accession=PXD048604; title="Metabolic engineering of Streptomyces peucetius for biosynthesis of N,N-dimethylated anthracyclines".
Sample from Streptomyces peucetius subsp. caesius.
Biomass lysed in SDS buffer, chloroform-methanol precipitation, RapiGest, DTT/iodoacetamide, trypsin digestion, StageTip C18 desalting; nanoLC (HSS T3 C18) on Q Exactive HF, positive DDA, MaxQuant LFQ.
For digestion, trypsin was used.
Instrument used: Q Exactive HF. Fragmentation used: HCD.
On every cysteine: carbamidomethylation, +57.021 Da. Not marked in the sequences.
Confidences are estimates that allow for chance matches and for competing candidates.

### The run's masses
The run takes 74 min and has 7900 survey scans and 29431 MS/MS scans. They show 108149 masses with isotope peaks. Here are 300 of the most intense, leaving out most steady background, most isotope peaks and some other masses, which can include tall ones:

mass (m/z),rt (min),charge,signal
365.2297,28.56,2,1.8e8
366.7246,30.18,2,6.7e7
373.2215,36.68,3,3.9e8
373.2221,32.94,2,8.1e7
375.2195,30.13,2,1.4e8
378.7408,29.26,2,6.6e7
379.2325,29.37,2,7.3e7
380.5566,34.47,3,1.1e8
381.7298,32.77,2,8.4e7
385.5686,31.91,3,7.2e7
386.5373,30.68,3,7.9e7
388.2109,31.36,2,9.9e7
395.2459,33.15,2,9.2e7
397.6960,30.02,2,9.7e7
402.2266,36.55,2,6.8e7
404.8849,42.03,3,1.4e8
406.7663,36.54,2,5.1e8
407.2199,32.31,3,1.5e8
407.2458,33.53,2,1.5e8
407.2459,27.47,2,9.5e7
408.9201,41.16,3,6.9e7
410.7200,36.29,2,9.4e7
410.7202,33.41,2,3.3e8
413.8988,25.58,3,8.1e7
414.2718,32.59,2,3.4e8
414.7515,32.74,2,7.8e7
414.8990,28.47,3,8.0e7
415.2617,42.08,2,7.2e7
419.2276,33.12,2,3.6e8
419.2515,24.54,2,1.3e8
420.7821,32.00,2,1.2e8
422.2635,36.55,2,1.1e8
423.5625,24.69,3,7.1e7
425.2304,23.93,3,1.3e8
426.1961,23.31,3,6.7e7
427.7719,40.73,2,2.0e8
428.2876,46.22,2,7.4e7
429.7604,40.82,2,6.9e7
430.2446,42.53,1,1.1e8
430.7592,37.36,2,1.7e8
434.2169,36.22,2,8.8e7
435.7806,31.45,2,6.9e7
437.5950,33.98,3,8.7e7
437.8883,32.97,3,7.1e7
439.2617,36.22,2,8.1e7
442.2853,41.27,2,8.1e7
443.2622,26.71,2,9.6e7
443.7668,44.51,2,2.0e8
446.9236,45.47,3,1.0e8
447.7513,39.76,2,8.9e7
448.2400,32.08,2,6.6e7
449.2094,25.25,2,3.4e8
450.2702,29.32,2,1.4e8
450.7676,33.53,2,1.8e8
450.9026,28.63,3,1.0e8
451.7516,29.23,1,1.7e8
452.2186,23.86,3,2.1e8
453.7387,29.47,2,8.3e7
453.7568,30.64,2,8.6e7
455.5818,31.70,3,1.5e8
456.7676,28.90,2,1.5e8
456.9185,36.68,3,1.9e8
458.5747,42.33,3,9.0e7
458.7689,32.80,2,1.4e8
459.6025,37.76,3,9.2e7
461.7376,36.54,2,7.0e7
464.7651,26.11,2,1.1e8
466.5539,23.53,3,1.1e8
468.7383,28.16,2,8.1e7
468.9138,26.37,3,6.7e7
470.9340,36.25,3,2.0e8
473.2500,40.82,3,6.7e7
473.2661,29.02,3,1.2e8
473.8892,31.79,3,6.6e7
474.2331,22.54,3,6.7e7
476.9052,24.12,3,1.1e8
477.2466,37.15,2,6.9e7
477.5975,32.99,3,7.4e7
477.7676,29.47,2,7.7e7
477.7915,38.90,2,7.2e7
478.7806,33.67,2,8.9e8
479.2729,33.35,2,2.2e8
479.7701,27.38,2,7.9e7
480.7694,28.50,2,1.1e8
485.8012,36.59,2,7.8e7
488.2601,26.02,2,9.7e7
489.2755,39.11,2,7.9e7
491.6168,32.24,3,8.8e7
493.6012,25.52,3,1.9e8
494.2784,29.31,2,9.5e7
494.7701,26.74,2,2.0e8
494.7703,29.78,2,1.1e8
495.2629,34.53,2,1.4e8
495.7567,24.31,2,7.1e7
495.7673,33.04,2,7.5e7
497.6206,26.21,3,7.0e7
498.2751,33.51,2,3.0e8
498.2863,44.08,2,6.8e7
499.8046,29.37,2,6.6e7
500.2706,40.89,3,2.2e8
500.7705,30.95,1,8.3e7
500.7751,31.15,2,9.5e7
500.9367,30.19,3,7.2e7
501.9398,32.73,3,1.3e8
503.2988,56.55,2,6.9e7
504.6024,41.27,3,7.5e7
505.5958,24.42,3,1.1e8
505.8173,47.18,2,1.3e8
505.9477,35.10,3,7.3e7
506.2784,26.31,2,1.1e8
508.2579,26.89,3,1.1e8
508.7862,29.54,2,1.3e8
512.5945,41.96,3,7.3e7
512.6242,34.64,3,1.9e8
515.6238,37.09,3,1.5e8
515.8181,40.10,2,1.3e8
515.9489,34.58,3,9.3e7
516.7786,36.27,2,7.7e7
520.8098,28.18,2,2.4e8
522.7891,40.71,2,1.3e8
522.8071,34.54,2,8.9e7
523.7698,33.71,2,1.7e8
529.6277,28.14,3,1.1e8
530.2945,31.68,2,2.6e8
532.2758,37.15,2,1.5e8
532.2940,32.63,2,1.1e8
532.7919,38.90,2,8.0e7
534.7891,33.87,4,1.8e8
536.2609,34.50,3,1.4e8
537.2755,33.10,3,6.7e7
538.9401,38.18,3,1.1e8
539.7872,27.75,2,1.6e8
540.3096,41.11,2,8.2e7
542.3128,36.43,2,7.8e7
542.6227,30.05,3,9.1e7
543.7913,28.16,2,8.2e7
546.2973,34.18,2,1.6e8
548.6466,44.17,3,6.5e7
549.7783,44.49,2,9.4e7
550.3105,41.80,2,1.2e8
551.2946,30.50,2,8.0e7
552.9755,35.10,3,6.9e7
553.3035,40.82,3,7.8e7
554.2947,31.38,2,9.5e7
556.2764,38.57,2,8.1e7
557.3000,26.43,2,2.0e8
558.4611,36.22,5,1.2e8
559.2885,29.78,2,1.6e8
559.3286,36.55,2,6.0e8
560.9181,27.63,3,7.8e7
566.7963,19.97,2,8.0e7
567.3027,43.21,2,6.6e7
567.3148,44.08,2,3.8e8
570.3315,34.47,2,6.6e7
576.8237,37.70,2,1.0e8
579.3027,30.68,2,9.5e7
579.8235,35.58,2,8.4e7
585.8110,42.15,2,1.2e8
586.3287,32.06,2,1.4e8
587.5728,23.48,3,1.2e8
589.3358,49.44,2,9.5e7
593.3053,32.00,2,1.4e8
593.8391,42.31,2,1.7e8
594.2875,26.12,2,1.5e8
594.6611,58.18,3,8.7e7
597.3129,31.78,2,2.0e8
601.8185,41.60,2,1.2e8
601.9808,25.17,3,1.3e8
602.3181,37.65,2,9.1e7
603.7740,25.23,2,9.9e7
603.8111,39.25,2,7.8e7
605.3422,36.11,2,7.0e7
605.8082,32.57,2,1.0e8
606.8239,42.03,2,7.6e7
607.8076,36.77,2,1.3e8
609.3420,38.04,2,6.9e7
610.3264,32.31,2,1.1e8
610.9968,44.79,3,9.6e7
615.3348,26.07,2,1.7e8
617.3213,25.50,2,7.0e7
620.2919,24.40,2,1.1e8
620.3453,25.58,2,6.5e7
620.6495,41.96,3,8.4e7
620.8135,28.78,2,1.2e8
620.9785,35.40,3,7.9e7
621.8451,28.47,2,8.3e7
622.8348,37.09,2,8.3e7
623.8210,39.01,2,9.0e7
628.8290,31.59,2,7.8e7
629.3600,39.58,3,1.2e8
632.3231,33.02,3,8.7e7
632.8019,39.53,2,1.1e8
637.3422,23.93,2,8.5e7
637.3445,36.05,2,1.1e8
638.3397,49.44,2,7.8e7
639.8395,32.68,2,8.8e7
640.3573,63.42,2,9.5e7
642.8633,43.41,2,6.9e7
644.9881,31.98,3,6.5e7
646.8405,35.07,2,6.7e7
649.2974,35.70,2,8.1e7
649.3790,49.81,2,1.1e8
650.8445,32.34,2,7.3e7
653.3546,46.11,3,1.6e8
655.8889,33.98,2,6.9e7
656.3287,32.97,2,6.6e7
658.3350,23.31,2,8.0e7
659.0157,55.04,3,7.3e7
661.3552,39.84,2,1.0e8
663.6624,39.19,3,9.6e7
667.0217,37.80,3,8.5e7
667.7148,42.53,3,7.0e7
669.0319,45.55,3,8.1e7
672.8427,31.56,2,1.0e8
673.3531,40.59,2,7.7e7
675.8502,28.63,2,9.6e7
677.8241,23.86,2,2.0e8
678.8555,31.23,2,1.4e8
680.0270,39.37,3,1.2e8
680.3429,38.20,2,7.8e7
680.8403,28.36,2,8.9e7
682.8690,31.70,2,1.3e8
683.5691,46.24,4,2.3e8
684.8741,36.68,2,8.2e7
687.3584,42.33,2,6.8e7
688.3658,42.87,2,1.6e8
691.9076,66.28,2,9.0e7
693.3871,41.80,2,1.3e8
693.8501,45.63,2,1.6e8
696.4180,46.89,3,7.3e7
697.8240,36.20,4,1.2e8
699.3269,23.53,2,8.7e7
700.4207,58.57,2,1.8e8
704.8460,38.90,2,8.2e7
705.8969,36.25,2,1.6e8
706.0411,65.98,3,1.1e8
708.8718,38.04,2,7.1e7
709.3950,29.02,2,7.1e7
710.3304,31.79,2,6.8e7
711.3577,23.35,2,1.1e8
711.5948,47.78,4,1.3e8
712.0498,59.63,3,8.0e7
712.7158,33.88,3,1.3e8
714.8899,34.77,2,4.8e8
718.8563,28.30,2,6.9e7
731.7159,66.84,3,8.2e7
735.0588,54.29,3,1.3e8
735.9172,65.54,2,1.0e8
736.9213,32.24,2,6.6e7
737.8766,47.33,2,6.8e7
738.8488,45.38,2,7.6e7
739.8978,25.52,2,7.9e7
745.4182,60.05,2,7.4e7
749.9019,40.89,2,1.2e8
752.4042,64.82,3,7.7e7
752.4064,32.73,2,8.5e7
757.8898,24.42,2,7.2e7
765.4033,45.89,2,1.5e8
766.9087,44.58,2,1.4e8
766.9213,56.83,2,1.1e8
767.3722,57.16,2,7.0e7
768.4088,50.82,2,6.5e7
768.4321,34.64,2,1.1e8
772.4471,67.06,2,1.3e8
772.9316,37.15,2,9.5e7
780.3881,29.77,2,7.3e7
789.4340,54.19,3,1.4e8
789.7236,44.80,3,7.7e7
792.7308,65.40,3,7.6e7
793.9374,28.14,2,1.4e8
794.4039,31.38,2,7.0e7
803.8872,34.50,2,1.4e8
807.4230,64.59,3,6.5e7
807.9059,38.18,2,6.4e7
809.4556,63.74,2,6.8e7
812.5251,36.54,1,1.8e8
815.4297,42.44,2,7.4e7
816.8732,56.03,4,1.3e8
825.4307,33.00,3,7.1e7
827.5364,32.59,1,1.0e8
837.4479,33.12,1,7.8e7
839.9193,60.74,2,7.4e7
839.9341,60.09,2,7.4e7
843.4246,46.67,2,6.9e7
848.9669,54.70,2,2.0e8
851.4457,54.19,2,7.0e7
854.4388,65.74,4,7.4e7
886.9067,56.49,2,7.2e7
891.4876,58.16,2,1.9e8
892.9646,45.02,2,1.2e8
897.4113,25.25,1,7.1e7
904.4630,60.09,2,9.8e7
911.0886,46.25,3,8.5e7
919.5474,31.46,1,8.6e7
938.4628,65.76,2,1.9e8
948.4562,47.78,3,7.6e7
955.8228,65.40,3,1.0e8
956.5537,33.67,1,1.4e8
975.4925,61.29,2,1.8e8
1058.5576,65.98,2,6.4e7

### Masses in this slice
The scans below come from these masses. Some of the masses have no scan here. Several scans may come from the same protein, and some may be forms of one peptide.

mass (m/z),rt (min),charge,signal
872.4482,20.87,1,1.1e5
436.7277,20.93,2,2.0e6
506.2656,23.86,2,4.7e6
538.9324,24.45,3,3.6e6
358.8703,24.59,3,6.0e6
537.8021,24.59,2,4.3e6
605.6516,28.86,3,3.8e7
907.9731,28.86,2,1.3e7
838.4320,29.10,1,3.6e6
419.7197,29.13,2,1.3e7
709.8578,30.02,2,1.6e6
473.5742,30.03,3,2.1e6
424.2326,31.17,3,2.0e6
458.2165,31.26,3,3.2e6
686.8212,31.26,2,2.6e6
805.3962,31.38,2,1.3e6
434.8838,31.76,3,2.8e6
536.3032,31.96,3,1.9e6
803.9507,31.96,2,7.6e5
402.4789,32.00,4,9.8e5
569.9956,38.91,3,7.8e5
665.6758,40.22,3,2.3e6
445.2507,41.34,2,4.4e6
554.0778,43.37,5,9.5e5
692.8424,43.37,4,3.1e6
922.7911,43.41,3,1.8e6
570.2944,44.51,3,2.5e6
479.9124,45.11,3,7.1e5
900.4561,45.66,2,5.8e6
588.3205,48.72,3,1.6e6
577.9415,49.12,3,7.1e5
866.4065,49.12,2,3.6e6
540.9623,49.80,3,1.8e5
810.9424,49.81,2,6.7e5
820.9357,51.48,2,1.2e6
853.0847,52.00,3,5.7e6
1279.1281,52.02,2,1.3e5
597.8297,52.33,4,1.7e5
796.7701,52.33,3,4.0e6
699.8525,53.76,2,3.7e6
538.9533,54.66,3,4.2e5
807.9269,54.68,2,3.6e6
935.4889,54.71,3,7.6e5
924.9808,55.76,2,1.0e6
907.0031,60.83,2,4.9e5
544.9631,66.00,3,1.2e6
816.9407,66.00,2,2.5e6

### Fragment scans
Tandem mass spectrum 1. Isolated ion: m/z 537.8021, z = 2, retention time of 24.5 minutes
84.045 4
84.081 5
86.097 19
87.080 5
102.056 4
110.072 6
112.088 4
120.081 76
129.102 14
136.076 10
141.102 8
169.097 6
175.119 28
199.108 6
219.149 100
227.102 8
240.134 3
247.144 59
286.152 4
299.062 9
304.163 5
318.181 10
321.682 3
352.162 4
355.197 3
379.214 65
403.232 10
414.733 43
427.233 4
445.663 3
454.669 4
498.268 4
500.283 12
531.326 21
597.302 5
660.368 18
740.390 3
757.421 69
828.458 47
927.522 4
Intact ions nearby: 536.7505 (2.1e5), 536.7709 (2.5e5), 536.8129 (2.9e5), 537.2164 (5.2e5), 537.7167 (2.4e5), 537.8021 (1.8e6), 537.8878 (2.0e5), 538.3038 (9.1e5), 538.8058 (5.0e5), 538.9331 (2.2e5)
Ion assignments:
175.119: y1 +R
304.163: y2 +E
403.232: y3 +V
531.326: y4 +K
660.368: y5 +E
757.421: y6 +P
379.214: y6++
828.458: y7 +A
414.733: y7++
927.522: y8 +V
247.144: b2 +FV
318.181: b3 +A
286.152: y2-H2O
321.682: y5-H2O++
740.390: y6-NH3
219.149: a2
141.102: AP-CO internal
169.097: AP internal
199.108: PE-CO internal
227.102: PE internal
355.197: PEK internal
84.045: immonium E-H2O
84.081: immonium K-NH3
102.056: immonium E
112.088: immonium R-NH3
120.081: immonium F
Best hit: FVAPEKVER (prob. 0.99)

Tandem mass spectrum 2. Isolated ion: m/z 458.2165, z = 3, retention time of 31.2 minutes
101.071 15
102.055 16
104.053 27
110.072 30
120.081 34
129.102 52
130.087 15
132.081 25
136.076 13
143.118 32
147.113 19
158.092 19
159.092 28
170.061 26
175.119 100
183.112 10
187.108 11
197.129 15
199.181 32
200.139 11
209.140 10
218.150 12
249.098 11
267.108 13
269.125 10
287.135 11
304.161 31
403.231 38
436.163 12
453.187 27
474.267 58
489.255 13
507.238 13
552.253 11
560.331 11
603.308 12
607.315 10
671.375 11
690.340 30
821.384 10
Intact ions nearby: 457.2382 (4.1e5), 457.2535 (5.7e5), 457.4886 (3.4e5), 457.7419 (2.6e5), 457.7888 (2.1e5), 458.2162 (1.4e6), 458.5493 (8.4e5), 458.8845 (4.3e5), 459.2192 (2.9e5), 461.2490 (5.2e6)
Ion assignments:
175.119: y1 +R
304.161: y2 +E
403.231: y3 +V
474.267: y4 +A
603.308: y5 +E
690.340: y6 +S
821.384: y7 +M
453.187: b3 +WEH
552.253: b4 +V
158.092: y1-NH3
287.135: y2-NH3
249.098: EH-H2O internal
267.108: EH internal
102.055: immonium E
104.053: immonium M
110.072: immonium H
159.092: immonium W
Best hit: WEHVMSEAVER (prob. 0.99)

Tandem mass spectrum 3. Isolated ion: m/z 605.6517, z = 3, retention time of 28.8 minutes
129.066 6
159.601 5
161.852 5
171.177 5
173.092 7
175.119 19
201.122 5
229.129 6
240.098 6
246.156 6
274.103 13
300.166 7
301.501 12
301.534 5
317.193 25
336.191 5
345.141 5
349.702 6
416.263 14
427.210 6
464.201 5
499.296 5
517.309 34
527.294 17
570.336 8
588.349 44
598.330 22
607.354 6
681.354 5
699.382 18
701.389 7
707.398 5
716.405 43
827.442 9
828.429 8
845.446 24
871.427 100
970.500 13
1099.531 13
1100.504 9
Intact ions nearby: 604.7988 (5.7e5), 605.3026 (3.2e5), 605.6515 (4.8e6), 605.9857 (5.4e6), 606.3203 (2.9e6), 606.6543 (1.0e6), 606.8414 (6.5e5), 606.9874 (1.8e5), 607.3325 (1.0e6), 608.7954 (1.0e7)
Ion assignments:
175.119: y1 +R
246.156: y2 +A
317.193: y3 +A
416.263: y4 +V
517.309: y5 +T
588.349: y6 +A
716.405: y7 +Q
845.446: y8 +E
527.294: b5
598.330: b6 +A
699.382: b7 +T
871.427: b9 +GD
970.500: b10 +V
1099.531: b11 +E
229.129: y2-NH3
300.166: y3-NH3
499.296: y5-H2O
570.336: y6-H2O
349.702: y7-H2O++
827.442: y8-H2O
828.429: y8-NH3
427.210: b9-H2O++
173.092: AT internal
201.122: TV internal
274.103: TGD internal
345.141: ATGD internal
Best hit: AREAVATGDVEQATVAAR (prob. 0.99)

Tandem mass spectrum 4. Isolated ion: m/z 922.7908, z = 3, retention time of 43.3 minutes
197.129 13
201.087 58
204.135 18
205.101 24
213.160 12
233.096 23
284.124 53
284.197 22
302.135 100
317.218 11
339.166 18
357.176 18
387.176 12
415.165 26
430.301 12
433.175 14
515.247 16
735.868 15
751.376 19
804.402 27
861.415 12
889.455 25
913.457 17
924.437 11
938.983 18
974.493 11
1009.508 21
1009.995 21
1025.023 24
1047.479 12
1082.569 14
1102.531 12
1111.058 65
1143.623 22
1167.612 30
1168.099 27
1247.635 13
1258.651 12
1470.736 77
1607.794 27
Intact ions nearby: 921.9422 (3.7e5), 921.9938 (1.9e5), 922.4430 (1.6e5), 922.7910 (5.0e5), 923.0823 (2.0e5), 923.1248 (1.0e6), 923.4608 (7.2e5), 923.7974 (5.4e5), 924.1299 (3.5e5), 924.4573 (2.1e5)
Ion assignments:
204.135: y2 +GK
317.218: y3 +I
430.301: y4 +L
1143.623: y9
1258.651: y10 +D
1470.736: y12 +PD
735.868: y12++
1607.794: y13 +H
804.402: y13++
889.455: y15++ +AV
938.983: y16++ +V
974.493: y17++ +A
1025.023: y18++ +T
1111.058: y20++ +GD
1167.612: y21++ +L
201.087: b2 +AE
302.135: b3 +T
433.175: b4 +M
1102.531: y20-NH3++
284.124: b3-H2O
415.165: b4-H2O
205.101: TM-CO internal
233.096: TM internal
284.197: LIG internal
Best hit: AETMLGDTAVAVHPDDERYQHLIGK (prob. 0.99)

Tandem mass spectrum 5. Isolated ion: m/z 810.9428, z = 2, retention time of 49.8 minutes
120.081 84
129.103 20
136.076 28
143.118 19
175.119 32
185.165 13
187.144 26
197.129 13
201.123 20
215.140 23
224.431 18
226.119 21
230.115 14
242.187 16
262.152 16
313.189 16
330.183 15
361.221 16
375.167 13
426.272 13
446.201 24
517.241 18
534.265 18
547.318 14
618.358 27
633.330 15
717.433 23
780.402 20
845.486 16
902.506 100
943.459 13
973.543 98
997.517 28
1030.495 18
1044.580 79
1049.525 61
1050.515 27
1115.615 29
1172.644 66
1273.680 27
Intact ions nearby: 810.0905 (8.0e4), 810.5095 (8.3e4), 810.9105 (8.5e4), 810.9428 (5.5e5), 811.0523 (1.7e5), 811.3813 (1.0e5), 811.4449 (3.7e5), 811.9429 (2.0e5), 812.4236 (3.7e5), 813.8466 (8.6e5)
Ion assignments:
175.119: y1 +R
262.152: y2 +S
361.221: y3 +V
547.318: y5 +SV
618.358: y6 +A
717.433: y7 +V
845.486: y8 +Q
902.506: y9 +G
973.543: y10 +A
1044.580: y11 +A
1115.615: y12 +A
1172.644: y13 +G
1273.680: y14 +T
201.123: b2 +LS
330.183: b3-H2O
230.115: TGA internal
120.081: immonium F
Best hit: LSFTGAAAGQVASVVSR (prob. 0.99)

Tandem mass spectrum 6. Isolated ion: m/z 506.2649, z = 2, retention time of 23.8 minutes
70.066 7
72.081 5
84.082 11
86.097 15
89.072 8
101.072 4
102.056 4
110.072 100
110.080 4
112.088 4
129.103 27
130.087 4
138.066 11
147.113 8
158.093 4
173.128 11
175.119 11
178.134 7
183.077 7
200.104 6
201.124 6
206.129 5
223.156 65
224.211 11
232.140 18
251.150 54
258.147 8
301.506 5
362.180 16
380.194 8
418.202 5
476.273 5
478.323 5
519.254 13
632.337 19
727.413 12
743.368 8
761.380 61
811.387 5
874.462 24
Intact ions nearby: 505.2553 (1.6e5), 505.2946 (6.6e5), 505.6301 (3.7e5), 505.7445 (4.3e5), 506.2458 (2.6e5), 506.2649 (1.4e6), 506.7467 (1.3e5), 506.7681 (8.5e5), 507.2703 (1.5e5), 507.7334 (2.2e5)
Ion assignments:
175.119: y1 +R
232.140: y2 +G
418.202: y4 +GE
519.254: y5 +T
632.337: y6 +L
761.380: y7 +E
874.462: y8 +L
251.150: b2 +HL
380.194: b3 +E
158.093: y1-NH3
743.368: y7-H2O
362.180: b3-H2O
223.156: a2
86.097: immonium L/I
102.056: immonium E
110.072: immonium H
112.088: immonium R-NH3
Best hit: HLELTGEGR (prob. 0.99)

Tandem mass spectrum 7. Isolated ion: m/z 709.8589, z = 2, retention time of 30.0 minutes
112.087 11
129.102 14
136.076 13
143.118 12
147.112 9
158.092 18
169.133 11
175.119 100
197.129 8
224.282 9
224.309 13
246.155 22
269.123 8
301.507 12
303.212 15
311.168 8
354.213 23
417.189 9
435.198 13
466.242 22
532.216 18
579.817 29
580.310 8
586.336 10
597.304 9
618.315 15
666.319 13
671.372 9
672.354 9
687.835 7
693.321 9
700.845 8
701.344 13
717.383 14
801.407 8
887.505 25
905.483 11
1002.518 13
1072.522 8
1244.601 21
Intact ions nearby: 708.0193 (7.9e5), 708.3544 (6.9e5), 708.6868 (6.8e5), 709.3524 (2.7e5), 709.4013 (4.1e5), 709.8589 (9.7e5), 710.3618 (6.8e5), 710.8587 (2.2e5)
Ion assignments:
175.119: y1 +R
618.315: y6
717.383: y7 +V
887.505: y9 +GL
1002.518: y10 +D
579.817: y11++ +R
417.189: b3 +MER
532.216: b4 +D
801.407: b7 +GLV
1244.601: b12
158.092: y1-NH3
700.845: parent-H2O++
701.344: parent-NH3++
112.087: immonium R-NH3
Best hit: MERDGLVTVAGDR (prob. 0.50); MERDGLVAVASDR (prob. 0.45)

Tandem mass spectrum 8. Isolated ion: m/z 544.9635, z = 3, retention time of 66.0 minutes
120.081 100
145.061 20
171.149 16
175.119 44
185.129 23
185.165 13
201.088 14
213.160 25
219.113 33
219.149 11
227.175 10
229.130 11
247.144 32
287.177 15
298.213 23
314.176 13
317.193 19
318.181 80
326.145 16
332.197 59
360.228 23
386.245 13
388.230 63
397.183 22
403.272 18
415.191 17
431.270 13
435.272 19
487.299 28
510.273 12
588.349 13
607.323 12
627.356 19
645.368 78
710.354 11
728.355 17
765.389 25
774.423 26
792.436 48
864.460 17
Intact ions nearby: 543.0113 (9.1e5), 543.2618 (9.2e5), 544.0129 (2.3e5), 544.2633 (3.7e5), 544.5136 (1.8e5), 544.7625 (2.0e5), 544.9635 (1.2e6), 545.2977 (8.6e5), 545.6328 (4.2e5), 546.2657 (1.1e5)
Ion assignments:
175.119: y1 +R
317.193: y3 +AA
388.230: y4 +A
487.299: y5 +V
588.349: y6 +T
645.368: y7 +G
792.436: y8 +F
145.061: b2 +SG
415.191: b6
728.355: b9 +IAE
229.130: y2-NH3
627.356: y7-H2O
774.423: y8-H2O
326.145: b5-H2O
397.183: b6-H2O
710.354: b9-H2O
185.129: AI internal
201.088: AE internal
318.181: LFG internal
120.081: immonium F
Best hit: SGAGAAIAELFGTVAAAR (prob. 0.99)

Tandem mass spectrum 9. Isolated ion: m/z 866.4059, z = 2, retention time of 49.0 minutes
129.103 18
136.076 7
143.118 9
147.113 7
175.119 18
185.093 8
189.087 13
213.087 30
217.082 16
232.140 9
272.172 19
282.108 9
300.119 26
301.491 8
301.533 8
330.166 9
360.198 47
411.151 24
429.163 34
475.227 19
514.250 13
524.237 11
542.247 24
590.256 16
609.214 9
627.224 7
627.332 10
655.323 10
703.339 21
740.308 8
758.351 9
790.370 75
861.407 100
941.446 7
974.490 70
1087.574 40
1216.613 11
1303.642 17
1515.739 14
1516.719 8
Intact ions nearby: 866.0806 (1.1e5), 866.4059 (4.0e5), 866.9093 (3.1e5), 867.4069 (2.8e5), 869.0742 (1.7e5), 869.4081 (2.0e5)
Ion assignments:
175.119: y1 +R
232.140: y2 +G
360.198: y3 +Q
475.227: y4 +D
590.256: y5 +D
703.339: y6 +L
790.370: y7 +S
861.407: y8 +A
974.490: y9 +L
1087.574: y10 +L
1216.613: y11 +E
1303.642: y12 +S
1515.739: y14 +PD
217.082: b2 +SE
429.163: b4 +PD
411.151: b4-H2O
627.224: b6-H2O
740.308: b7-H2O
189.087: a2
185.093: PD-CO internal
213.087: PD internal
282.108: PDS-H2O internal
300.119: PDS internal
330.166: SEL internal
542.247: PDSEL internal
Best hit: SEPDSELLASLDDQGR (prob. 0.99)

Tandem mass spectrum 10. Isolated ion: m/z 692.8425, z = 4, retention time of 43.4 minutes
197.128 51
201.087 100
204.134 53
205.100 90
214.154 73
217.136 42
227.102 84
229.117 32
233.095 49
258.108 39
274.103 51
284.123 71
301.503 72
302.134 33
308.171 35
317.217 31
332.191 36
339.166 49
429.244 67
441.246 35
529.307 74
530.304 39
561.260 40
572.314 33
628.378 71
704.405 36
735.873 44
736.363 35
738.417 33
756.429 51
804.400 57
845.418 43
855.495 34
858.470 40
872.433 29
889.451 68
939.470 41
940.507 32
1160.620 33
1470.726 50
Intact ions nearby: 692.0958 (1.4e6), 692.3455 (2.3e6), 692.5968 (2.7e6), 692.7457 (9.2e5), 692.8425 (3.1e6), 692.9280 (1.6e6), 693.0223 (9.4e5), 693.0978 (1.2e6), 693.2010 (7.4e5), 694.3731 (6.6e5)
Ion assignments:
204.134: y2 +GK
317.217: y3 +I
858.470: y7
572.314: y9++ +ER
1470.726: y12 +PDD
735.873: y12++
804.400: y13++ +H
889.451: y15++ +AV
201.087: b2 +AE
302.134: b3 +T
845.418: y14-NH3++
284.123: b3-H2O
274.103: GDT internal
308.171: AVH internal
Best hit: AETMLGDTAVAVHPDDERYQHLIGK via the M+2 peak (prob. 0.90)

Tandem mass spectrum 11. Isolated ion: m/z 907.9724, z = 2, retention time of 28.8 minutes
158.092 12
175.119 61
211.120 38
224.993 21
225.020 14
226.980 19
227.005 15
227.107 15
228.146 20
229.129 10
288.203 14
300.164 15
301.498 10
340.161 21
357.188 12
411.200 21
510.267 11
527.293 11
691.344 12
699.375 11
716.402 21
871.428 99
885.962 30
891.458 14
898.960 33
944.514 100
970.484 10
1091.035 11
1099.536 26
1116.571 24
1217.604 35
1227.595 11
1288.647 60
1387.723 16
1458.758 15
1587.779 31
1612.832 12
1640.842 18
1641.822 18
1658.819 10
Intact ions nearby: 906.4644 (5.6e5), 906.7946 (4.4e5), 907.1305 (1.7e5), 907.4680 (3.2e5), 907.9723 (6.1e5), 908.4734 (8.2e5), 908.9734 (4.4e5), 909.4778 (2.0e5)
Same neutral mass as scan 3, in a different charge state and at about the same time. The peaks in common include scan 3's b5, b7, b9, b10, b11, y1 and y7.
Ion assignments:
175.119: y1 +R
716.402: y7
944.514: y9 +VE
1116.571: y11 +GD
1217.604: y12 +T
1288.647: y13 +A
1387.723: y14 +V
1458.758: y15 +A
1587.779: y16 +E
228.146: b2 +AR
357.188: b3 +E
527.293: b5 +AV
699.375: b7 +AT
871.428: b9 +GD
970.484: b10 +V
1099.536: b11 +E
1227.595: b12 +Q
1640.842: b17
158.092: y1-NH3
229.129: y2-NH3
300.164: y3-NH3
211.120: b2-NH3
340.161: b3-NH3
411.200: b4-NH3
510.267: b5-NH3
691.344: b14-H2O++
1612.832: a17
898.960: parent-H2O++
Best hit: AREAVATGDVEQATVAAR (prob. 0.99)

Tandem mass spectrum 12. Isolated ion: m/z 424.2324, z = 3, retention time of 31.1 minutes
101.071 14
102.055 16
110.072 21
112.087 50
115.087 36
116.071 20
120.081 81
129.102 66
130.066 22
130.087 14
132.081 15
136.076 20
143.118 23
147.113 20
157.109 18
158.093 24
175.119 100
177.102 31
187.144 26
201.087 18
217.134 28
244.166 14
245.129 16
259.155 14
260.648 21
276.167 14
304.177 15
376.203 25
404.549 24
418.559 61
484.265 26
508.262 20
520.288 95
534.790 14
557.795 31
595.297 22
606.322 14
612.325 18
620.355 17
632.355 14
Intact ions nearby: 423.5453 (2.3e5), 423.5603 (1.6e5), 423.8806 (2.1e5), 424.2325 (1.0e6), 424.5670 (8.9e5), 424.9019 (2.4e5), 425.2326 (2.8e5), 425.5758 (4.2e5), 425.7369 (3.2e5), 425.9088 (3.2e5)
Ion assignments:
175.119: y1 +R
276.167: y2 +T
520.288: y4 +PF
260.648: y4++
557.795: y9++
304.177: b2 +RF
508.262: b4 +FG
595.297: b5 +S
376.203: b6++ +R
157.109: y1-H2O
158.093: y1-NH3
418.559: parent-NH3+++
217.134: PF-CO internal
245.129: PF internal
112.087: immonium R-NH3
120.081: immonium F
Best hit: RFFGSRPFTR (prob. 0.99)

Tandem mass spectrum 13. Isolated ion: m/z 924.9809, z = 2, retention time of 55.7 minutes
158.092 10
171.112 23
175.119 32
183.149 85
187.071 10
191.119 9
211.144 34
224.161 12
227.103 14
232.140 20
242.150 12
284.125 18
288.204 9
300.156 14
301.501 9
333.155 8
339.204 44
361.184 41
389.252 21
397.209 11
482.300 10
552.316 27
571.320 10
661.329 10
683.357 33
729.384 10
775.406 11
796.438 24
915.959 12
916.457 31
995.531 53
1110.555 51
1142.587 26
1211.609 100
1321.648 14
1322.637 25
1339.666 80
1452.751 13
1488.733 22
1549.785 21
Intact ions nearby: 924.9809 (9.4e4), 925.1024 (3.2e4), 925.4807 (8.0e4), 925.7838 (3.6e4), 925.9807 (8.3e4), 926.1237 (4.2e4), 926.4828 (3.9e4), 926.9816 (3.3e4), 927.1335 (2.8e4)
Ion assignments:
175.119: y1 +R
288.204: y2 +L
389.252: y3 +T
552.316: y4 +Y
683.357: y5 +M
796.438: y6 +L
995.531: y8 +AQ
1110.555: y9 +D
1211.609: y10 +T
1339.666: y11 +Q
1452.751: y12 +I
1549.785: y13 +P
775.406: y13++
171.112: b2 +IG
300.156: b3 +E
397.209: b4 +P
158.092: y1-NH3
1321.648: y11-H2O
1322.637: y11-NH3
661.329: y11-H2O++
915.959: parent-H2O++
916.457: parent-NH3++
183.149: PI-CO internal
187.071: GE internal
211.144: PI internal
227.103: EP internal
242.150: IQ internal
284.125: GEP internal
339.204: PIQ internal
Best hit: IGEPIQTDAQLMYTLR (prob. 0.99)

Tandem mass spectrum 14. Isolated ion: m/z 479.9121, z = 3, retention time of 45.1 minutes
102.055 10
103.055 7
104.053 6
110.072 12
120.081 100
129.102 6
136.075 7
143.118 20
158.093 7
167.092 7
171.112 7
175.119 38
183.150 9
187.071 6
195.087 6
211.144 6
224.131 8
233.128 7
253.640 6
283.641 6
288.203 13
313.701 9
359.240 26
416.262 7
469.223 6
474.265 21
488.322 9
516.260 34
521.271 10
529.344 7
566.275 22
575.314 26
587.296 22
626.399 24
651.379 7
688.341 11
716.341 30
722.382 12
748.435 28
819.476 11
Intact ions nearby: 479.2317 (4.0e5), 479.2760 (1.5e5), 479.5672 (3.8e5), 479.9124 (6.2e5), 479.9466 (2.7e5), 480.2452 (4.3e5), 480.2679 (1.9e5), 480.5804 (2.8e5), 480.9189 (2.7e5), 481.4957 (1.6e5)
Ion assignments:
175.119: y1 +R
288.203: y2 +L
359.240: y3 +A
474.265: y4 +D
575.314: y5 +T
722.382: y6 +F
516.260: b4
587.296: b5 +A
716.341: b6 +E
158.093: y1-NH3
688.341: a6
187.071: DA internal
102.055: immonium E
104.053: immonium M
120.081: immonium F
Best hit: RLMDAEFTDALR (prob. 0.99)
Another precursor seems to contribute: LPTLGHAPYTVLR (3+, m/z 479.95): b2 211.144, y4 488.322, y5 651.379, y6 748.435, y7 819.476

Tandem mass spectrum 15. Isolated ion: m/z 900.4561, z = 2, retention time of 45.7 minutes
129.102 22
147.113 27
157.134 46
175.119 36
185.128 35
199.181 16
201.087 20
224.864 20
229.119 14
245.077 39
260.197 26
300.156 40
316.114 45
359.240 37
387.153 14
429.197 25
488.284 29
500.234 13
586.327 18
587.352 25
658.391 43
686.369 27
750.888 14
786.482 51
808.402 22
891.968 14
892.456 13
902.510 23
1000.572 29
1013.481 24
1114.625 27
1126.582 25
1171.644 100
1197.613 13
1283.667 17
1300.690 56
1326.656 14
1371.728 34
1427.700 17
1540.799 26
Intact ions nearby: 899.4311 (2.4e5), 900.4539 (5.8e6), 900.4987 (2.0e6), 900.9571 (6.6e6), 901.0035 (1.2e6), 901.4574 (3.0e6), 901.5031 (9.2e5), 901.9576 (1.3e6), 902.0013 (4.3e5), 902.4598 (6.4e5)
Ion assignments:
175.119: y1 +R
359.240: y3 +AL
488.284: y4 +E
587.352: y5 +V
658.391: y6 +A
786.482: y7 +K
1000.572: y9 +VD
1114.625: y10 +N
1171.644: y11 +G
586.327: y11++
1300.690: y12 +E
1371.728: y13 +A
686.369: y13++
750.888: y14++ +E
808.402: y15++ +D
185.128: b2 +AL
300.156: b3 +D
429.197: b4 +E
500.234: b5 +A
1283.667: y12-NH3
157.134: a2
201.087: EA internal
229.119: LD internal
245.077: DE internal
316.114: DEA internal
387.153: EAEG internal
Best hit: ALDEAEGNVDKAVEALR (prob. 0.90)
Another precursor seems to contribute: IIEDREQEIAETIIK (2+, m/z 900.49): y1 147.113, y2 260.197, b9 1126.582, b10 1197.613, b11 1326.656, b12 1427.700

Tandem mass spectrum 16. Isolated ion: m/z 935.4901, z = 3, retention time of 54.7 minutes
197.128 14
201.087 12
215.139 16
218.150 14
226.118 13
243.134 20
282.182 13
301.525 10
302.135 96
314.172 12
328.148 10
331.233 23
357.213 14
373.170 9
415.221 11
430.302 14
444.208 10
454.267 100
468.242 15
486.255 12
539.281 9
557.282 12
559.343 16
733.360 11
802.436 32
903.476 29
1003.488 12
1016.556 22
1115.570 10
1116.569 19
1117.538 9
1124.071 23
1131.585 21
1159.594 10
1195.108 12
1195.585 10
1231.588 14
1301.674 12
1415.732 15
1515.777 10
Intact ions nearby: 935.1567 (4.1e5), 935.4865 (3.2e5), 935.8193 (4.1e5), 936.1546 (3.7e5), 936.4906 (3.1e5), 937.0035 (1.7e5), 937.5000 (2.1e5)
Ion assignments:
218.150: y2 +AK
331.233: y3 +L
430.302: y4 +V
559.343: y5 +E
802.436: y8 +GAD
903.476: y9 +T
1016.556: y10 +L
1131.585: y11 +D
1301.674: y13 +GI
1415.732: y14 +N
1124.071: y22++
1159.594: y23++ +A
1195.108: y24++ +A
302.135: b3 +TAE
415.221: b4 +I
486.255: b5 +A
557.282: b6 +A
1115.570: y22-NH3++
468.242: b5-H2O
539.281: b6-H2O
197.128: LT-H2O internal
201.087: AE internal
215.139: LT internal
243.134: EI internal
282.182: APL internal
314.172: AEI internal
Best hit: TAEIAAPLAAHQDVNGIDLTGADEVLAK via the M+1 peak (prob. 0.99)

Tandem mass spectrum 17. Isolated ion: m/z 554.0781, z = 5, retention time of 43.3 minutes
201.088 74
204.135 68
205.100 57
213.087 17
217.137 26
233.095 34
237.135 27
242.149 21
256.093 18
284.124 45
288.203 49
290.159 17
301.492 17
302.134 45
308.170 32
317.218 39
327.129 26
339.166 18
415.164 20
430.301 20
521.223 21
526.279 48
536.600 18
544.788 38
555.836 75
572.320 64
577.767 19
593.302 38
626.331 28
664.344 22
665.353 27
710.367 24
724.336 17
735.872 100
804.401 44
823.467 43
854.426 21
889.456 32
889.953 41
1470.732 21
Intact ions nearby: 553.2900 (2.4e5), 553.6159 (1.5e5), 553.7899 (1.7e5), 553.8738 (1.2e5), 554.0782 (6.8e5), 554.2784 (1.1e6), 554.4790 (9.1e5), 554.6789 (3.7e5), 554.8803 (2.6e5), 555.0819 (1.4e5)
Same neutral mass as scan 4, in a different charge state and at about the same time. Shared peaks include scan 4's b3, y2, y3, y4, y12, y12++, y13++ and y15++.
Ion assignments:
204.135: y2 +GK
317.218: y3 +I
430.301: y4 +L
572.320: y9++
1470.732: y12 +PDD
735.872: y12++
804.401: y13++ +H
536.600: y13+++
889.456: y15++ +AV
593.302: y15+++
626.331: y16+++ +V
201.088: b2 +AE
302.134: b3 +T
284.124: b3-H2O
415.164: b4-H2O
205.100: TM-CO internal
213.087: PD internal
233.095: TM internal
237.135: VH internal
242.149: AVA internal
308.170: AVH internal
889.953: y15++ 13C
Best hit: AETMLGDTAVAVHPDDERYQHLIGK (prob. 0.90)

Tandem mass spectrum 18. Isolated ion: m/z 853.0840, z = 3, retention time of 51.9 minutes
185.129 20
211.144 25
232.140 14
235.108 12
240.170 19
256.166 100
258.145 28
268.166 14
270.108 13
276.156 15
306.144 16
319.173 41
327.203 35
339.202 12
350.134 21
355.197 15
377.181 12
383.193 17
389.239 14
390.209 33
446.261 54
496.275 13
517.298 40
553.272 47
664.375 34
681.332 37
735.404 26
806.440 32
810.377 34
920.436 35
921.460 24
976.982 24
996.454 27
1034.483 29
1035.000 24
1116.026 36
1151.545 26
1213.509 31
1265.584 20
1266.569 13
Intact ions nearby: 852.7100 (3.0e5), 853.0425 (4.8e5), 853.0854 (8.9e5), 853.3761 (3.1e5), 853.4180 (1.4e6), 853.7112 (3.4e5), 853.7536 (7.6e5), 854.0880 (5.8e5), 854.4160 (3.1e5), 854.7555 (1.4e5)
Ion assignments:
276.156: y2 +EK
389.239: y3 +L
446.261: y4 +G
517.298: y5 +A
664.375: y6 +F
735.404: y7 +A
806.440: y8 +A
921.460: y9 +D
920.436: y18++
976.982: y19++ +I
1034.483: y20++ +D
1116.026: y21++ +Y
1151.545: y22++ +A
256.166: b3 +AAI
327.203: b4 +A
258.145: y2-H2O
810.377: b16-NH3++
185.129: AI internal
235.108: AY internal
350.134: AYD internal
Best hit: AAIAYDIGGRGDQSFNDAAFAGLEK (prob. 0.99)

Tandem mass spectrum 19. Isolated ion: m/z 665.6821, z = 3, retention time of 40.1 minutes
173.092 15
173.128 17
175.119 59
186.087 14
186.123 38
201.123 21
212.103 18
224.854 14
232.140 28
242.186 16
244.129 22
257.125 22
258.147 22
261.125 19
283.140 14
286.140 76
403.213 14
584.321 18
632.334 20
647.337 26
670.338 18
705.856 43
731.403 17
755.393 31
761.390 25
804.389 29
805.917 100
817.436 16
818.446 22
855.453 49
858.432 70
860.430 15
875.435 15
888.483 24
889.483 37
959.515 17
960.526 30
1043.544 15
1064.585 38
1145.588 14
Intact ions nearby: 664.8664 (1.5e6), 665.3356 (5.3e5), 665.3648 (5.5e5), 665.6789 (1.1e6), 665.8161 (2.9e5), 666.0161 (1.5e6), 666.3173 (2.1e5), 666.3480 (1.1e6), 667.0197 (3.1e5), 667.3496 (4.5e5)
Against scan 6, this peptide measures about 983.51 Da heavier. Shared peaks include that scan's y1, y2, y6 and y7.
Ion assignments:
175.119: y1 +R
232.140: y2 +G
632.334: y6
761.390: y7 +E
584.321: y10++ +RHL
670.338: y12++ +GD
705.856: y13++ +A
755.393: y14++ +V
805.917: y15++ +T
855.453: y16++ +V
286.140: b3 +DGL
258.147: a3
173.128: VT-CO internal
201.123: VT internal
Best hit: DGLVTVAGDRHLELTGEGR (prob. 0.99)

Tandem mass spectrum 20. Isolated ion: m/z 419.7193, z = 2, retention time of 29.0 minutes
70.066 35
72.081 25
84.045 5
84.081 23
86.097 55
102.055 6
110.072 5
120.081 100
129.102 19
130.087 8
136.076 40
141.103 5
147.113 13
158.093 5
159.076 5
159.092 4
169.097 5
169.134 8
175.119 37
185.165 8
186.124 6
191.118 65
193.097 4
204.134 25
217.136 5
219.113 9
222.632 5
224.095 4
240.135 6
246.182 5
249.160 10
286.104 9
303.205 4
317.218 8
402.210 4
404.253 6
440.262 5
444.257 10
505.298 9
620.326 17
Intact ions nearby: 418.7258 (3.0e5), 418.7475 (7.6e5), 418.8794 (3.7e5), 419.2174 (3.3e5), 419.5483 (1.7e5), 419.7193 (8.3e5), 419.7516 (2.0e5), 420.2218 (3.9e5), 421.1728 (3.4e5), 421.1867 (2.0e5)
Ion assignments:
147.113: y1 +K
204.134: y2 +G
317.218: y3 +L
404.253: y4 +S
505.298: y5 +T
620.326: y6 +D
219.113: b2 +AF
129.102: y1-H2O
130.087: y1-NH3
186.124: y2-H2O
191.118: a2
84.081: immonium K-NH3
86.097: immonium L/I
120.081: immonium F
Best hit: AFDTSLGK (prob. 0.99)

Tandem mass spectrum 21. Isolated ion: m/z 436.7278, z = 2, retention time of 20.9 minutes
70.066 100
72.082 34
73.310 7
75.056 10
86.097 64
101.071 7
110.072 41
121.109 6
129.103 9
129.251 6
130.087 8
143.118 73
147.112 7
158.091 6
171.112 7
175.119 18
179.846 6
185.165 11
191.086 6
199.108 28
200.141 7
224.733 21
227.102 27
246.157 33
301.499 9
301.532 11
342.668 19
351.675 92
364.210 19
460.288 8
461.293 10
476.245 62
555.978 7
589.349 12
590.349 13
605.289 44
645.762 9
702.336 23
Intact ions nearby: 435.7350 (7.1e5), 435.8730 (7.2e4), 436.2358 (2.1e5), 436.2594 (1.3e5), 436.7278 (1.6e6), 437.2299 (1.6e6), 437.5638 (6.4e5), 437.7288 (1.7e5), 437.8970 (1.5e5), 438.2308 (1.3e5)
Ion assignments:
175.119: y1 +R
246.157: y2 +A
476.245: y4 +TE
605.289: y5 +E
702.336: y6 +P
351.675: y6++
171.112: b2 +GI
158.091: y1-NH3
342.668: y6-H2O++
143.118: a2
199.108: PE-CO internal
227.102: PE internal
70.066: immonium P
86.097: immonium L/I
Best hit: GIPETEAR (prob. 0.99)

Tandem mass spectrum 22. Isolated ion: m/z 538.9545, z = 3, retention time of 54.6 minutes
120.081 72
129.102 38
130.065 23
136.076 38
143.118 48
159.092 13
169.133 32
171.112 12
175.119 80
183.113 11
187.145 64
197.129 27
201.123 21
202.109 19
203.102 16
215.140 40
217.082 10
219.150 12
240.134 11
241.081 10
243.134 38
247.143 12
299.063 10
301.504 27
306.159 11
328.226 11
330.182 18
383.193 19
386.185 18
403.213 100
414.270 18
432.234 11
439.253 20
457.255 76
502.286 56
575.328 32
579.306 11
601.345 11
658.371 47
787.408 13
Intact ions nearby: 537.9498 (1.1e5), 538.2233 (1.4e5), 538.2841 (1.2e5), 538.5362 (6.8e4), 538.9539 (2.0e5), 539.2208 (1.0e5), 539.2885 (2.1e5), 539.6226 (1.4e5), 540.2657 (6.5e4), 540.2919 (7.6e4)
Ion assignments:
175.119: y1 +R
306.159: y2 +M
403.213: y3 +P
202.109: y3++
502.286: y4 +V
601.345: y5 +V
658.371: y6 +G
787.408: y7 +E
215.140: b2 +TI
328.226: b3 +L
386.185: y3-NH3
243.134: y4-NH3++
197.129: b2-H2O
439.253: b4-H2O
187.145: a2
Best hit: TILELEEEGVVPMR (prob. 0.99)

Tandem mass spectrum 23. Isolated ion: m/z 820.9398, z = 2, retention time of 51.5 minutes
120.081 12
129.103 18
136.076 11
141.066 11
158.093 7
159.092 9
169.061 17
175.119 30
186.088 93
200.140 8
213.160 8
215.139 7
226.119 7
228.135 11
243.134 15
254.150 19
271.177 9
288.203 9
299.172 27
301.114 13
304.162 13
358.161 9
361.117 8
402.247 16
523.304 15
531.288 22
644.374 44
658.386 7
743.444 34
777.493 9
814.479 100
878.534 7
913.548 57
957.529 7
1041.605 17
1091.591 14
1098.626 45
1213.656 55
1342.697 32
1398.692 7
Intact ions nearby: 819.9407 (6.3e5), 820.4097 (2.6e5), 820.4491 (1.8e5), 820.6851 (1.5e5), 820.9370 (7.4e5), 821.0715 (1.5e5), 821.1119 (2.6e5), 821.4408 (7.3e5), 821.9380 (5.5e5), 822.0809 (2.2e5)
Ion assignments:
175.119: y1 +R
531.288: y5
1098.626: y10
1213.656: y11 +D
158.093: y1-NH3
Best hit: AVADADQLLGRLAGDR (prob. 0.50); NGLHRNGTFLEVQR (prob. 0.20)

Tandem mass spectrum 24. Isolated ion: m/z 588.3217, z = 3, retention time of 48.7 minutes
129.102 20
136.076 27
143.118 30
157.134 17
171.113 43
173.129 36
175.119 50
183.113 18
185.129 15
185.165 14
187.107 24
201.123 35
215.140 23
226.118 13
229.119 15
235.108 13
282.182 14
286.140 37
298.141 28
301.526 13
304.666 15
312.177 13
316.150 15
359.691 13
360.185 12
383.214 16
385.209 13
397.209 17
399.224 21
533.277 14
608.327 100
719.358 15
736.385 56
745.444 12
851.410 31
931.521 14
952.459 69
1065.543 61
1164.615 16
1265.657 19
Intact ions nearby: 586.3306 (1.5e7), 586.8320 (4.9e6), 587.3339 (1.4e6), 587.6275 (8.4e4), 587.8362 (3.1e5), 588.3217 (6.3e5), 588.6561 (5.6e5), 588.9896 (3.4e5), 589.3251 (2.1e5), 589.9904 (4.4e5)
Ion assignments:
175.119: y1 +R
312.177: y2 +H
383.214: y3 +A
608.327: y5 +PQ
304.666: y5++
736.385: y6 +Q
851.410: y7 +D
952.459: y8 +T
1065.543: y9 +L
533.277: y9++
1164.615: y10 +V
1265.657: y11 +T
171.113: b2 +LG
399.224: b4 +LD
719.358: y6-NH3
360.185: y6-NH3++
143.118: a2
173.129: VT-CO internal
183.113: VT-H2O internal
201.123: VT internal
215.140: LT internal
226.118: QP internal
229.119: LD internal
286.140: GLD internal
298.141: DVT-H2O internal
316.150: DVT internal
385.209: GLDV internal
Best hit: LGLDVTVLTDQPQAHR (prob. 0.99)

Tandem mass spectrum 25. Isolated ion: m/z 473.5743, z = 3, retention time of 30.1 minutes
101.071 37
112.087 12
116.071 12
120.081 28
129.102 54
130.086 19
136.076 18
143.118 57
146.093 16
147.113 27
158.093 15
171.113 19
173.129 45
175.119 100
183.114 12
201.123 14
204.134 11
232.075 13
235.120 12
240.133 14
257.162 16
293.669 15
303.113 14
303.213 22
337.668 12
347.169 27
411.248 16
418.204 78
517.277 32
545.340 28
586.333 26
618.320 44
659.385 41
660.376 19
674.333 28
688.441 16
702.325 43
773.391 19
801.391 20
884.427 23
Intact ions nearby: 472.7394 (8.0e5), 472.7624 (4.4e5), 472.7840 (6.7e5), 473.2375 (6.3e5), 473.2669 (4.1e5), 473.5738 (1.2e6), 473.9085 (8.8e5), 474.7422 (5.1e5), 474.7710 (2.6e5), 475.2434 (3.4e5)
Ion assignments:
175.119: y1 +R
347.169: y3 +GD
418.204: y4 +A
517.277: y5 +V
618.320: y6 +T
702.325: b6
801.391: b7 +V
158.093: y1-NH3
884.427: b8-H2O
674.333: a6
112.087: immonium R-NH3
Best hit: MERDGLVTVAGDR (prob. 0.99)

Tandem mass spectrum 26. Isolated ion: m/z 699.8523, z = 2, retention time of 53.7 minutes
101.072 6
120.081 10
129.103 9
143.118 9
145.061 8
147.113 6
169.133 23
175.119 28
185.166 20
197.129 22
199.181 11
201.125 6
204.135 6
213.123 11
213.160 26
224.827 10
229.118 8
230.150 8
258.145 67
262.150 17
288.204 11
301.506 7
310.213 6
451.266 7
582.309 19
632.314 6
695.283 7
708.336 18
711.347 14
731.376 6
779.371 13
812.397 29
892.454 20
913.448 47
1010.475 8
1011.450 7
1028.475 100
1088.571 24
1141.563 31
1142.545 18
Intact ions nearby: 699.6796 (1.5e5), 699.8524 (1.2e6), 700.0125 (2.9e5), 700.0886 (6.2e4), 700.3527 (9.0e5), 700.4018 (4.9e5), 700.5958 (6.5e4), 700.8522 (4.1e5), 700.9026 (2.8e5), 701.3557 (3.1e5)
Ion assignments:
175.119: y1 +R
288.204: y2 +L
451.266: y3 +Y
582.309: y4 +M
711.347: y5 +E
812.397: y6 +T
913.448: y7 +T
1028.475: y8 +D
1141.563: y9 +I
145.061: b2 +SG
258.145: b3 +L
1011.450: y8-NH3
230.150: a3
201.125: ID-CO internal
229.118: ID internal
Best hit: SGLIDTTEMYLR (prob. 0.99)
Another precursor seems to contribute: VLVPVIAPYADSR (2+, m/z 700.40): b2 213.160, y2 262.150, y6 708.336, y7 779.371, y8 892.454, y10 1088.571

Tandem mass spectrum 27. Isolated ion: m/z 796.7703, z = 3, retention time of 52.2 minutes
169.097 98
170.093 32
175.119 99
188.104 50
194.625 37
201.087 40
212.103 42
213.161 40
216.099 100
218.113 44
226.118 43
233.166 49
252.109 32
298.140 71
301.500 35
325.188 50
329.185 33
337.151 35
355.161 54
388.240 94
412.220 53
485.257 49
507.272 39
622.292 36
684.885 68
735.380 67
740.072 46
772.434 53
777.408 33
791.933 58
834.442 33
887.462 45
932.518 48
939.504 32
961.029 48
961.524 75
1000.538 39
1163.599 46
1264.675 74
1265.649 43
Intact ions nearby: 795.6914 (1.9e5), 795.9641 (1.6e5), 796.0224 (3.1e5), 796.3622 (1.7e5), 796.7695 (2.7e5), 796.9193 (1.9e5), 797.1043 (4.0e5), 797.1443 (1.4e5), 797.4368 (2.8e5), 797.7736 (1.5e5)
Ion assignments:
175.119: y1 +R
388.240: y3 +GR
194.625: y3++
684.885: y13++
791.933: y15++ +VD
932.518: y18++ +PAL
961.029: y19++ +G
740.072: y22+++ +PAE
485.257: y4-H2O
226.118: GPA internal
298.140: PAE internal
355.161: PAEG internal
961.524: y19++ 13C
Best hit: VAPAEGPALVDTPGADVILVDGRR (prob. 0.90)

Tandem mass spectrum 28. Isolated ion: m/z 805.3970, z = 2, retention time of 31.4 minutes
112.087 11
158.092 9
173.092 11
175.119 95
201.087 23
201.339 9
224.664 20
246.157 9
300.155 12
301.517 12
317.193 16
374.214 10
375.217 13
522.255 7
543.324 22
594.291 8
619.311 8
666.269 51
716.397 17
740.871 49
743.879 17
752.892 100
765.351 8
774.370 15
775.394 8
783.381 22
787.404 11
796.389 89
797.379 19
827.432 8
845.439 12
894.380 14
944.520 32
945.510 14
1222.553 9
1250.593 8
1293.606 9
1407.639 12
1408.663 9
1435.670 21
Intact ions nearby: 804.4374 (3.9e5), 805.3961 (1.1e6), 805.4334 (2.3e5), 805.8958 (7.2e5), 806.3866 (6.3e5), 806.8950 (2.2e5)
Compared with scan 11, this peptide measures about 205.15 Da lighter. The peaks in common include that scan's y1, y7 and y9. Moved by the same mass: that scan's b9 to 666.269 (b7 here), b11 to 894.380 (b9 here), b17 to 1435.670 (b15 here).
Ion assignments:
175.119: y1 +R
246.157: y2 +A
317.193: y3 +A
716.397: y7
845.439: y8 +E
944.520: y9 +V
740.871: y15++
201.087: b2 +EA
300.155: b3 +V
666.269: b7
894.380: b9 +VE
1293.606: b13
1435.670: b15 +AA
158.092: y1-NH3
827.432: y8-H2O
1222.553: y12-NH3
173.092: a2
796.389: parent-H2O++
112.087: immonium R-NH3
Best hit: EAVATGDVEQATVAAR and a sodium ion in place of a proton (+21.982 Da), position not fixed by the fragments (prob. 0.90)

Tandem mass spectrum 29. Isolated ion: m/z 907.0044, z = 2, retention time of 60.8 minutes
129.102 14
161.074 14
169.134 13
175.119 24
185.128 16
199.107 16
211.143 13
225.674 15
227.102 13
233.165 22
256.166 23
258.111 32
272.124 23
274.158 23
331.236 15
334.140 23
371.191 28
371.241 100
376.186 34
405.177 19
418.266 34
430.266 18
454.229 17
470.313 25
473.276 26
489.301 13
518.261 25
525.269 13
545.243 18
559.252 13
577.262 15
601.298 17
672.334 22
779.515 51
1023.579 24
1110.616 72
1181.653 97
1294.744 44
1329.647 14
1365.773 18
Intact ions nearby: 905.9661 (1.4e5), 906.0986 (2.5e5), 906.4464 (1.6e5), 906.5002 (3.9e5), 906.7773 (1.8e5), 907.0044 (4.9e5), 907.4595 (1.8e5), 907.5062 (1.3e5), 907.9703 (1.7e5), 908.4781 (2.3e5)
Ion assignments:
175.119: y1 +R
371.241: y3 +PV
470.313: y4 +V
779.515: y7 +PVL
1023.579: y9 +DE
1110.616: y10 +S
1181.653: y11 +A
1294.744: y12 +L
1365.773: y13 +A
376.186: b3 +LFD
518.261: b5 +AA
233.165: a2
185.128: AL internal
199.107: EP-CO internal
227.102: EP internal
256.166: AAL internal
258.111: DAA internal
334.140: FDA internal
371.191: DAAL internal
405.177: FDAA internal
Best hit: LFDAALASDEPVLVPVR via the M+1 peak (prob. 0.99)

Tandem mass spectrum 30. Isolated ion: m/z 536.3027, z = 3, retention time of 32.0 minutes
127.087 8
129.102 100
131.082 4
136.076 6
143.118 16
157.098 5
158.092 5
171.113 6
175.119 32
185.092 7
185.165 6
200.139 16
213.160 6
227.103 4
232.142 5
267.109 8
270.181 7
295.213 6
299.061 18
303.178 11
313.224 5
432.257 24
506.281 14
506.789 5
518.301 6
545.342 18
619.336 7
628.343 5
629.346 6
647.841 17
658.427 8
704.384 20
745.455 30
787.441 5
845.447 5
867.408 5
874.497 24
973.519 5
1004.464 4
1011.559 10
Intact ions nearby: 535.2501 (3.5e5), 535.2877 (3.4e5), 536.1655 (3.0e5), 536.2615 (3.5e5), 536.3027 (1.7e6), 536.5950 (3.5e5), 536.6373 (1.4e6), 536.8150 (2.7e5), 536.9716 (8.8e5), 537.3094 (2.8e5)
Ion assignments:
175.119: y1 +R
432.257: y4 +GTV
545.342: y5 +I
658.427: y6 +L
745.455: y7 +S
874.497: y8 +E
1011.559: y9 +H
506.281: y9++
619.336: y11++ +PE
647.841: y12++ +G
704.384: y13++ +L
200.139: b2 +AK
313.224: b3 +L
158.092: y1-NH3
295.213: b3-H2O
143.118: LG-CO internal
171.113: LG internal
227.103: PE internal
267.109: EH internal
Best hit: AKLGPEHESLIGTVR (prob. 0.99)

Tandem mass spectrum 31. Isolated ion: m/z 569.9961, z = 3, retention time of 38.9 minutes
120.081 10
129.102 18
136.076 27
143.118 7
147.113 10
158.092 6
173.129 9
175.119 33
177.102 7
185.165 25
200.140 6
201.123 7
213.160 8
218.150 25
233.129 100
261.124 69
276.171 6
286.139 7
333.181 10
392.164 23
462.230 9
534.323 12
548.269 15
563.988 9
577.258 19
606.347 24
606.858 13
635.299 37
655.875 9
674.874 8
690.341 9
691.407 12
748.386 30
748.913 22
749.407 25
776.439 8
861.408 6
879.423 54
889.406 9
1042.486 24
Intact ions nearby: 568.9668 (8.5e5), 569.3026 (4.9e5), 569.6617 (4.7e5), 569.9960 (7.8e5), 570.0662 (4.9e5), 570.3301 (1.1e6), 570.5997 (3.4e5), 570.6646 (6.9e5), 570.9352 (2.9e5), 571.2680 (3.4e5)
Ion assignments:
175.119: y1 +R
674.874: b12++
158.092: y1-NH3
563.988: parent-NH3+++
Best hit: RSPLREPAQLAELAR via the M+1 peak (prob. 0.60)

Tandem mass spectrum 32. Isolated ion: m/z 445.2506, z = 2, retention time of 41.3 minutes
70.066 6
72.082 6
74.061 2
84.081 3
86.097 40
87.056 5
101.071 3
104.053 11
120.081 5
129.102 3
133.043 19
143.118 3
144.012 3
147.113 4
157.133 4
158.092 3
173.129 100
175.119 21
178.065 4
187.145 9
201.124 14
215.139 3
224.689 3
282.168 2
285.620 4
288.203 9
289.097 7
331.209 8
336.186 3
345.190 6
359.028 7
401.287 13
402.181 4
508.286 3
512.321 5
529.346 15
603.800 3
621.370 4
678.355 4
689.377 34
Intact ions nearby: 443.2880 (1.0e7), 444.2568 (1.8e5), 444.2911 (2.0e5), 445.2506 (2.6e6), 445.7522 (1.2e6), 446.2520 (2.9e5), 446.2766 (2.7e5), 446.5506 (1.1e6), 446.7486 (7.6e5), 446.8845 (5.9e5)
Ion assignments:
175.119: y1 +R
288.203: y2 +L
401.287: y3 +L
529.346: y4 +Q
689.377: y5 +C
345.190: y5++
201.124: b2 +SL
158.092: y1-NH3
512.321: y4-NH3
173.129: a2
289.097: CQ internal
402.181: LCQ internal
86.097: immonium L/I
101.071: immonium Q
133.043: immonium C(cam)
Best hit: SLCQLLR (prob. 0.99)

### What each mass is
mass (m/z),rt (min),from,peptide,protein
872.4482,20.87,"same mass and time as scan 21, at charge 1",GIPETEAR,-
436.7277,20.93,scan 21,GIPETEAR,-
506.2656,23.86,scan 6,HLELTGEGR,Metal-dependent transcriptional regulator (A0ABY6I7T7)
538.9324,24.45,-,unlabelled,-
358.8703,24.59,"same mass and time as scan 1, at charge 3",FVAPEKVER,Response regulator transcription factor (A0ABY6IAX4)
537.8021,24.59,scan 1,FVAPEKVER,Response regulator transcription factor (A0ABY6IAX4)
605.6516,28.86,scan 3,AREAVATGDVEQATVAAR,rpsT
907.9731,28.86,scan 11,AREAVATGDVEQATVAAR,rpsT
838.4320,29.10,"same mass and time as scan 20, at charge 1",AFDTSLGK,-
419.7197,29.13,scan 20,AFDTSLGK,-
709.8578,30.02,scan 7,MERDGLVTVAGDR (uncertain),"Metal-dependent transcriptional regulator (A0ABY6I7T7), if the peptide is right"
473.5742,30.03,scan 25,MERDGLVTVAGDR,Metal-dependent transcriptional regulator (A0ABY6I7T7)
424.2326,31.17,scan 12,RFFGSRPFTR,-
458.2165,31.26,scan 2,WEHVMSEAVER,Metal-dependent transcriptional regulator (A0ABY6I7T7)
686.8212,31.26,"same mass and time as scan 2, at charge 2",WEHVMSEAVER,Metal-dependent transcriptional regulator (A0ABY6I7T7)
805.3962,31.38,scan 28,"EAVATGDVEQATVAAR, carrying a sodium ion in place of a proton (+21.982 Da) at an undetermined site",rpsT
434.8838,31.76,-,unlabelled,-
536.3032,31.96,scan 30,AKLGPEHESLIGTVR,Response regulator transcription factor (A0ABY6IAX4)
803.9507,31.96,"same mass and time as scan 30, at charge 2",AKLGPEHESLIGTVR,Response regulator transcription factor (A0ABY6IAX4)
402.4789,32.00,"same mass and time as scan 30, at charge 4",AKLGPEHESLIGTVR,Response regulator transcription factor (A0ABY6IAX4)
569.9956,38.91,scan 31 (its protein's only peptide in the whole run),RSPLREPAQLAELAR via the M+1 peak (uncertain),"Amino acid deaminase/aldolase (A0ABY6I2H6), if the peptide is right (rests on one peptide)"
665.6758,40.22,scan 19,DGLVTVAGDRHLELTGEGR,Metal-dependent transcriptional regulator (A0ABY6I7T7)
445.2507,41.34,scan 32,SLCQLLR,Response regulator transcription factor (A0ABY6IAX4)
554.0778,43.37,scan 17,AETMLGDTAVAVHPDDERYQHLIGK,-
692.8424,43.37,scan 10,AETMLGDTAVAVHPDDERYQHLIGK via the M+2 peak,-
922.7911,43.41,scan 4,AETMLGDTAVAVHPDDERYQHLIGK,-
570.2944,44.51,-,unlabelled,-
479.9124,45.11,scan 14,RLMDAEFTDALR,-
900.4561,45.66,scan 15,ALDEAEGNVDKAVEALR,-
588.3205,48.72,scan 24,LGLDVTVLTDQPQAHR,-
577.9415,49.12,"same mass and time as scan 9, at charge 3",SEPDSELLASLDDQGR,-
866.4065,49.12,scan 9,SEPDSELLASLDDQGR,-
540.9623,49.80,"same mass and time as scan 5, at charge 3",LSFTGAAAGQVASVVSR,-
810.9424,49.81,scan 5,LSFTGAAAGQVASVVSR,-
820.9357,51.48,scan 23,AVADADQLLGRLAGDR (uncertain),-
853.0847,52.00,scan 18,AAIAYDIGGRGDQSFNDAAFAGLEK,-
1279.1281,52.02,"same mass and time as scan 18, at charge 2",AAIAYDIGGRGDQSFNDAAFAGLEK,-
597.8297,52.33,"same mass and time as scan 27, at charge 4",VAPAEGPALVDTPGADVILVDGRR,Response regulator transcription factor (A0ABY6IAX4)
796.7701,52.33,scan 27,VAPAEGPALVDTPGADVILVDGRR,Response regulator transcription factor (A0ABY6IAX4)
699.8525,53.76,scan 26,SGLIDTTEMYLR,Metal-dependent transcriptional regulator (A0ABY6I7T7)
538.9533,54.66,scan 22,TILELEEEGVVPMR,Metal-dependent transcriptional regulator (A0ABY6I7T7)
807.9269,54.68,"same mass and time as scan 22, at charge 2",TILELEEEGVVPMR,Metal-dependent transcriptional regulator (A0ABY6I7T7)
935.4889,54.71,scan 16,TAEIAAPLAAHQDVNGIDLTGADEVLAK via the M+1 peak,-
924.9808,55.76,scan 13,IGEPIQTDAQLMYTLR,Metal-dependent transcriptional regulator (A0ABY6I7T7)
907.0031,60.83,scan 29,LFDAALASDEPVLVPVR via the M+1 peak,-
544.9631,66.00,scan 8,SGAGAAIAELFGTVAAAR,-
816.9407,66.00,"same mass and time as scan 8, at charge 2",SGAGAAIAELFGTVAAAR,-

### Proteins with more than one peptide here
- Scans 1, 27, 30 and 32: 4 peptides of Response regulator transcription factor (OGH68_16910, A0ABY6IAX4). These scans cover residues 30-53, 60-66, 199-213 and 219-227 of its 259 residues.
- Scans 2, 6, 13, 19, 22, 25 and 26: 7 peptides of Metal-dependent transcriptional regulator (OGH68_15805, A0ABY6I7T7). These scans cover residues 2-27, 48-69, 104-114 and 172-187 of its 230 residues. Scan 7 may belong here too.
- Scans 3, 11 and 28: 2 peptides of Small ribosomal subunit protein bS20 (rpsT, A0ABY6I7W6). These scans cover residues 35-52 of its 88 residues.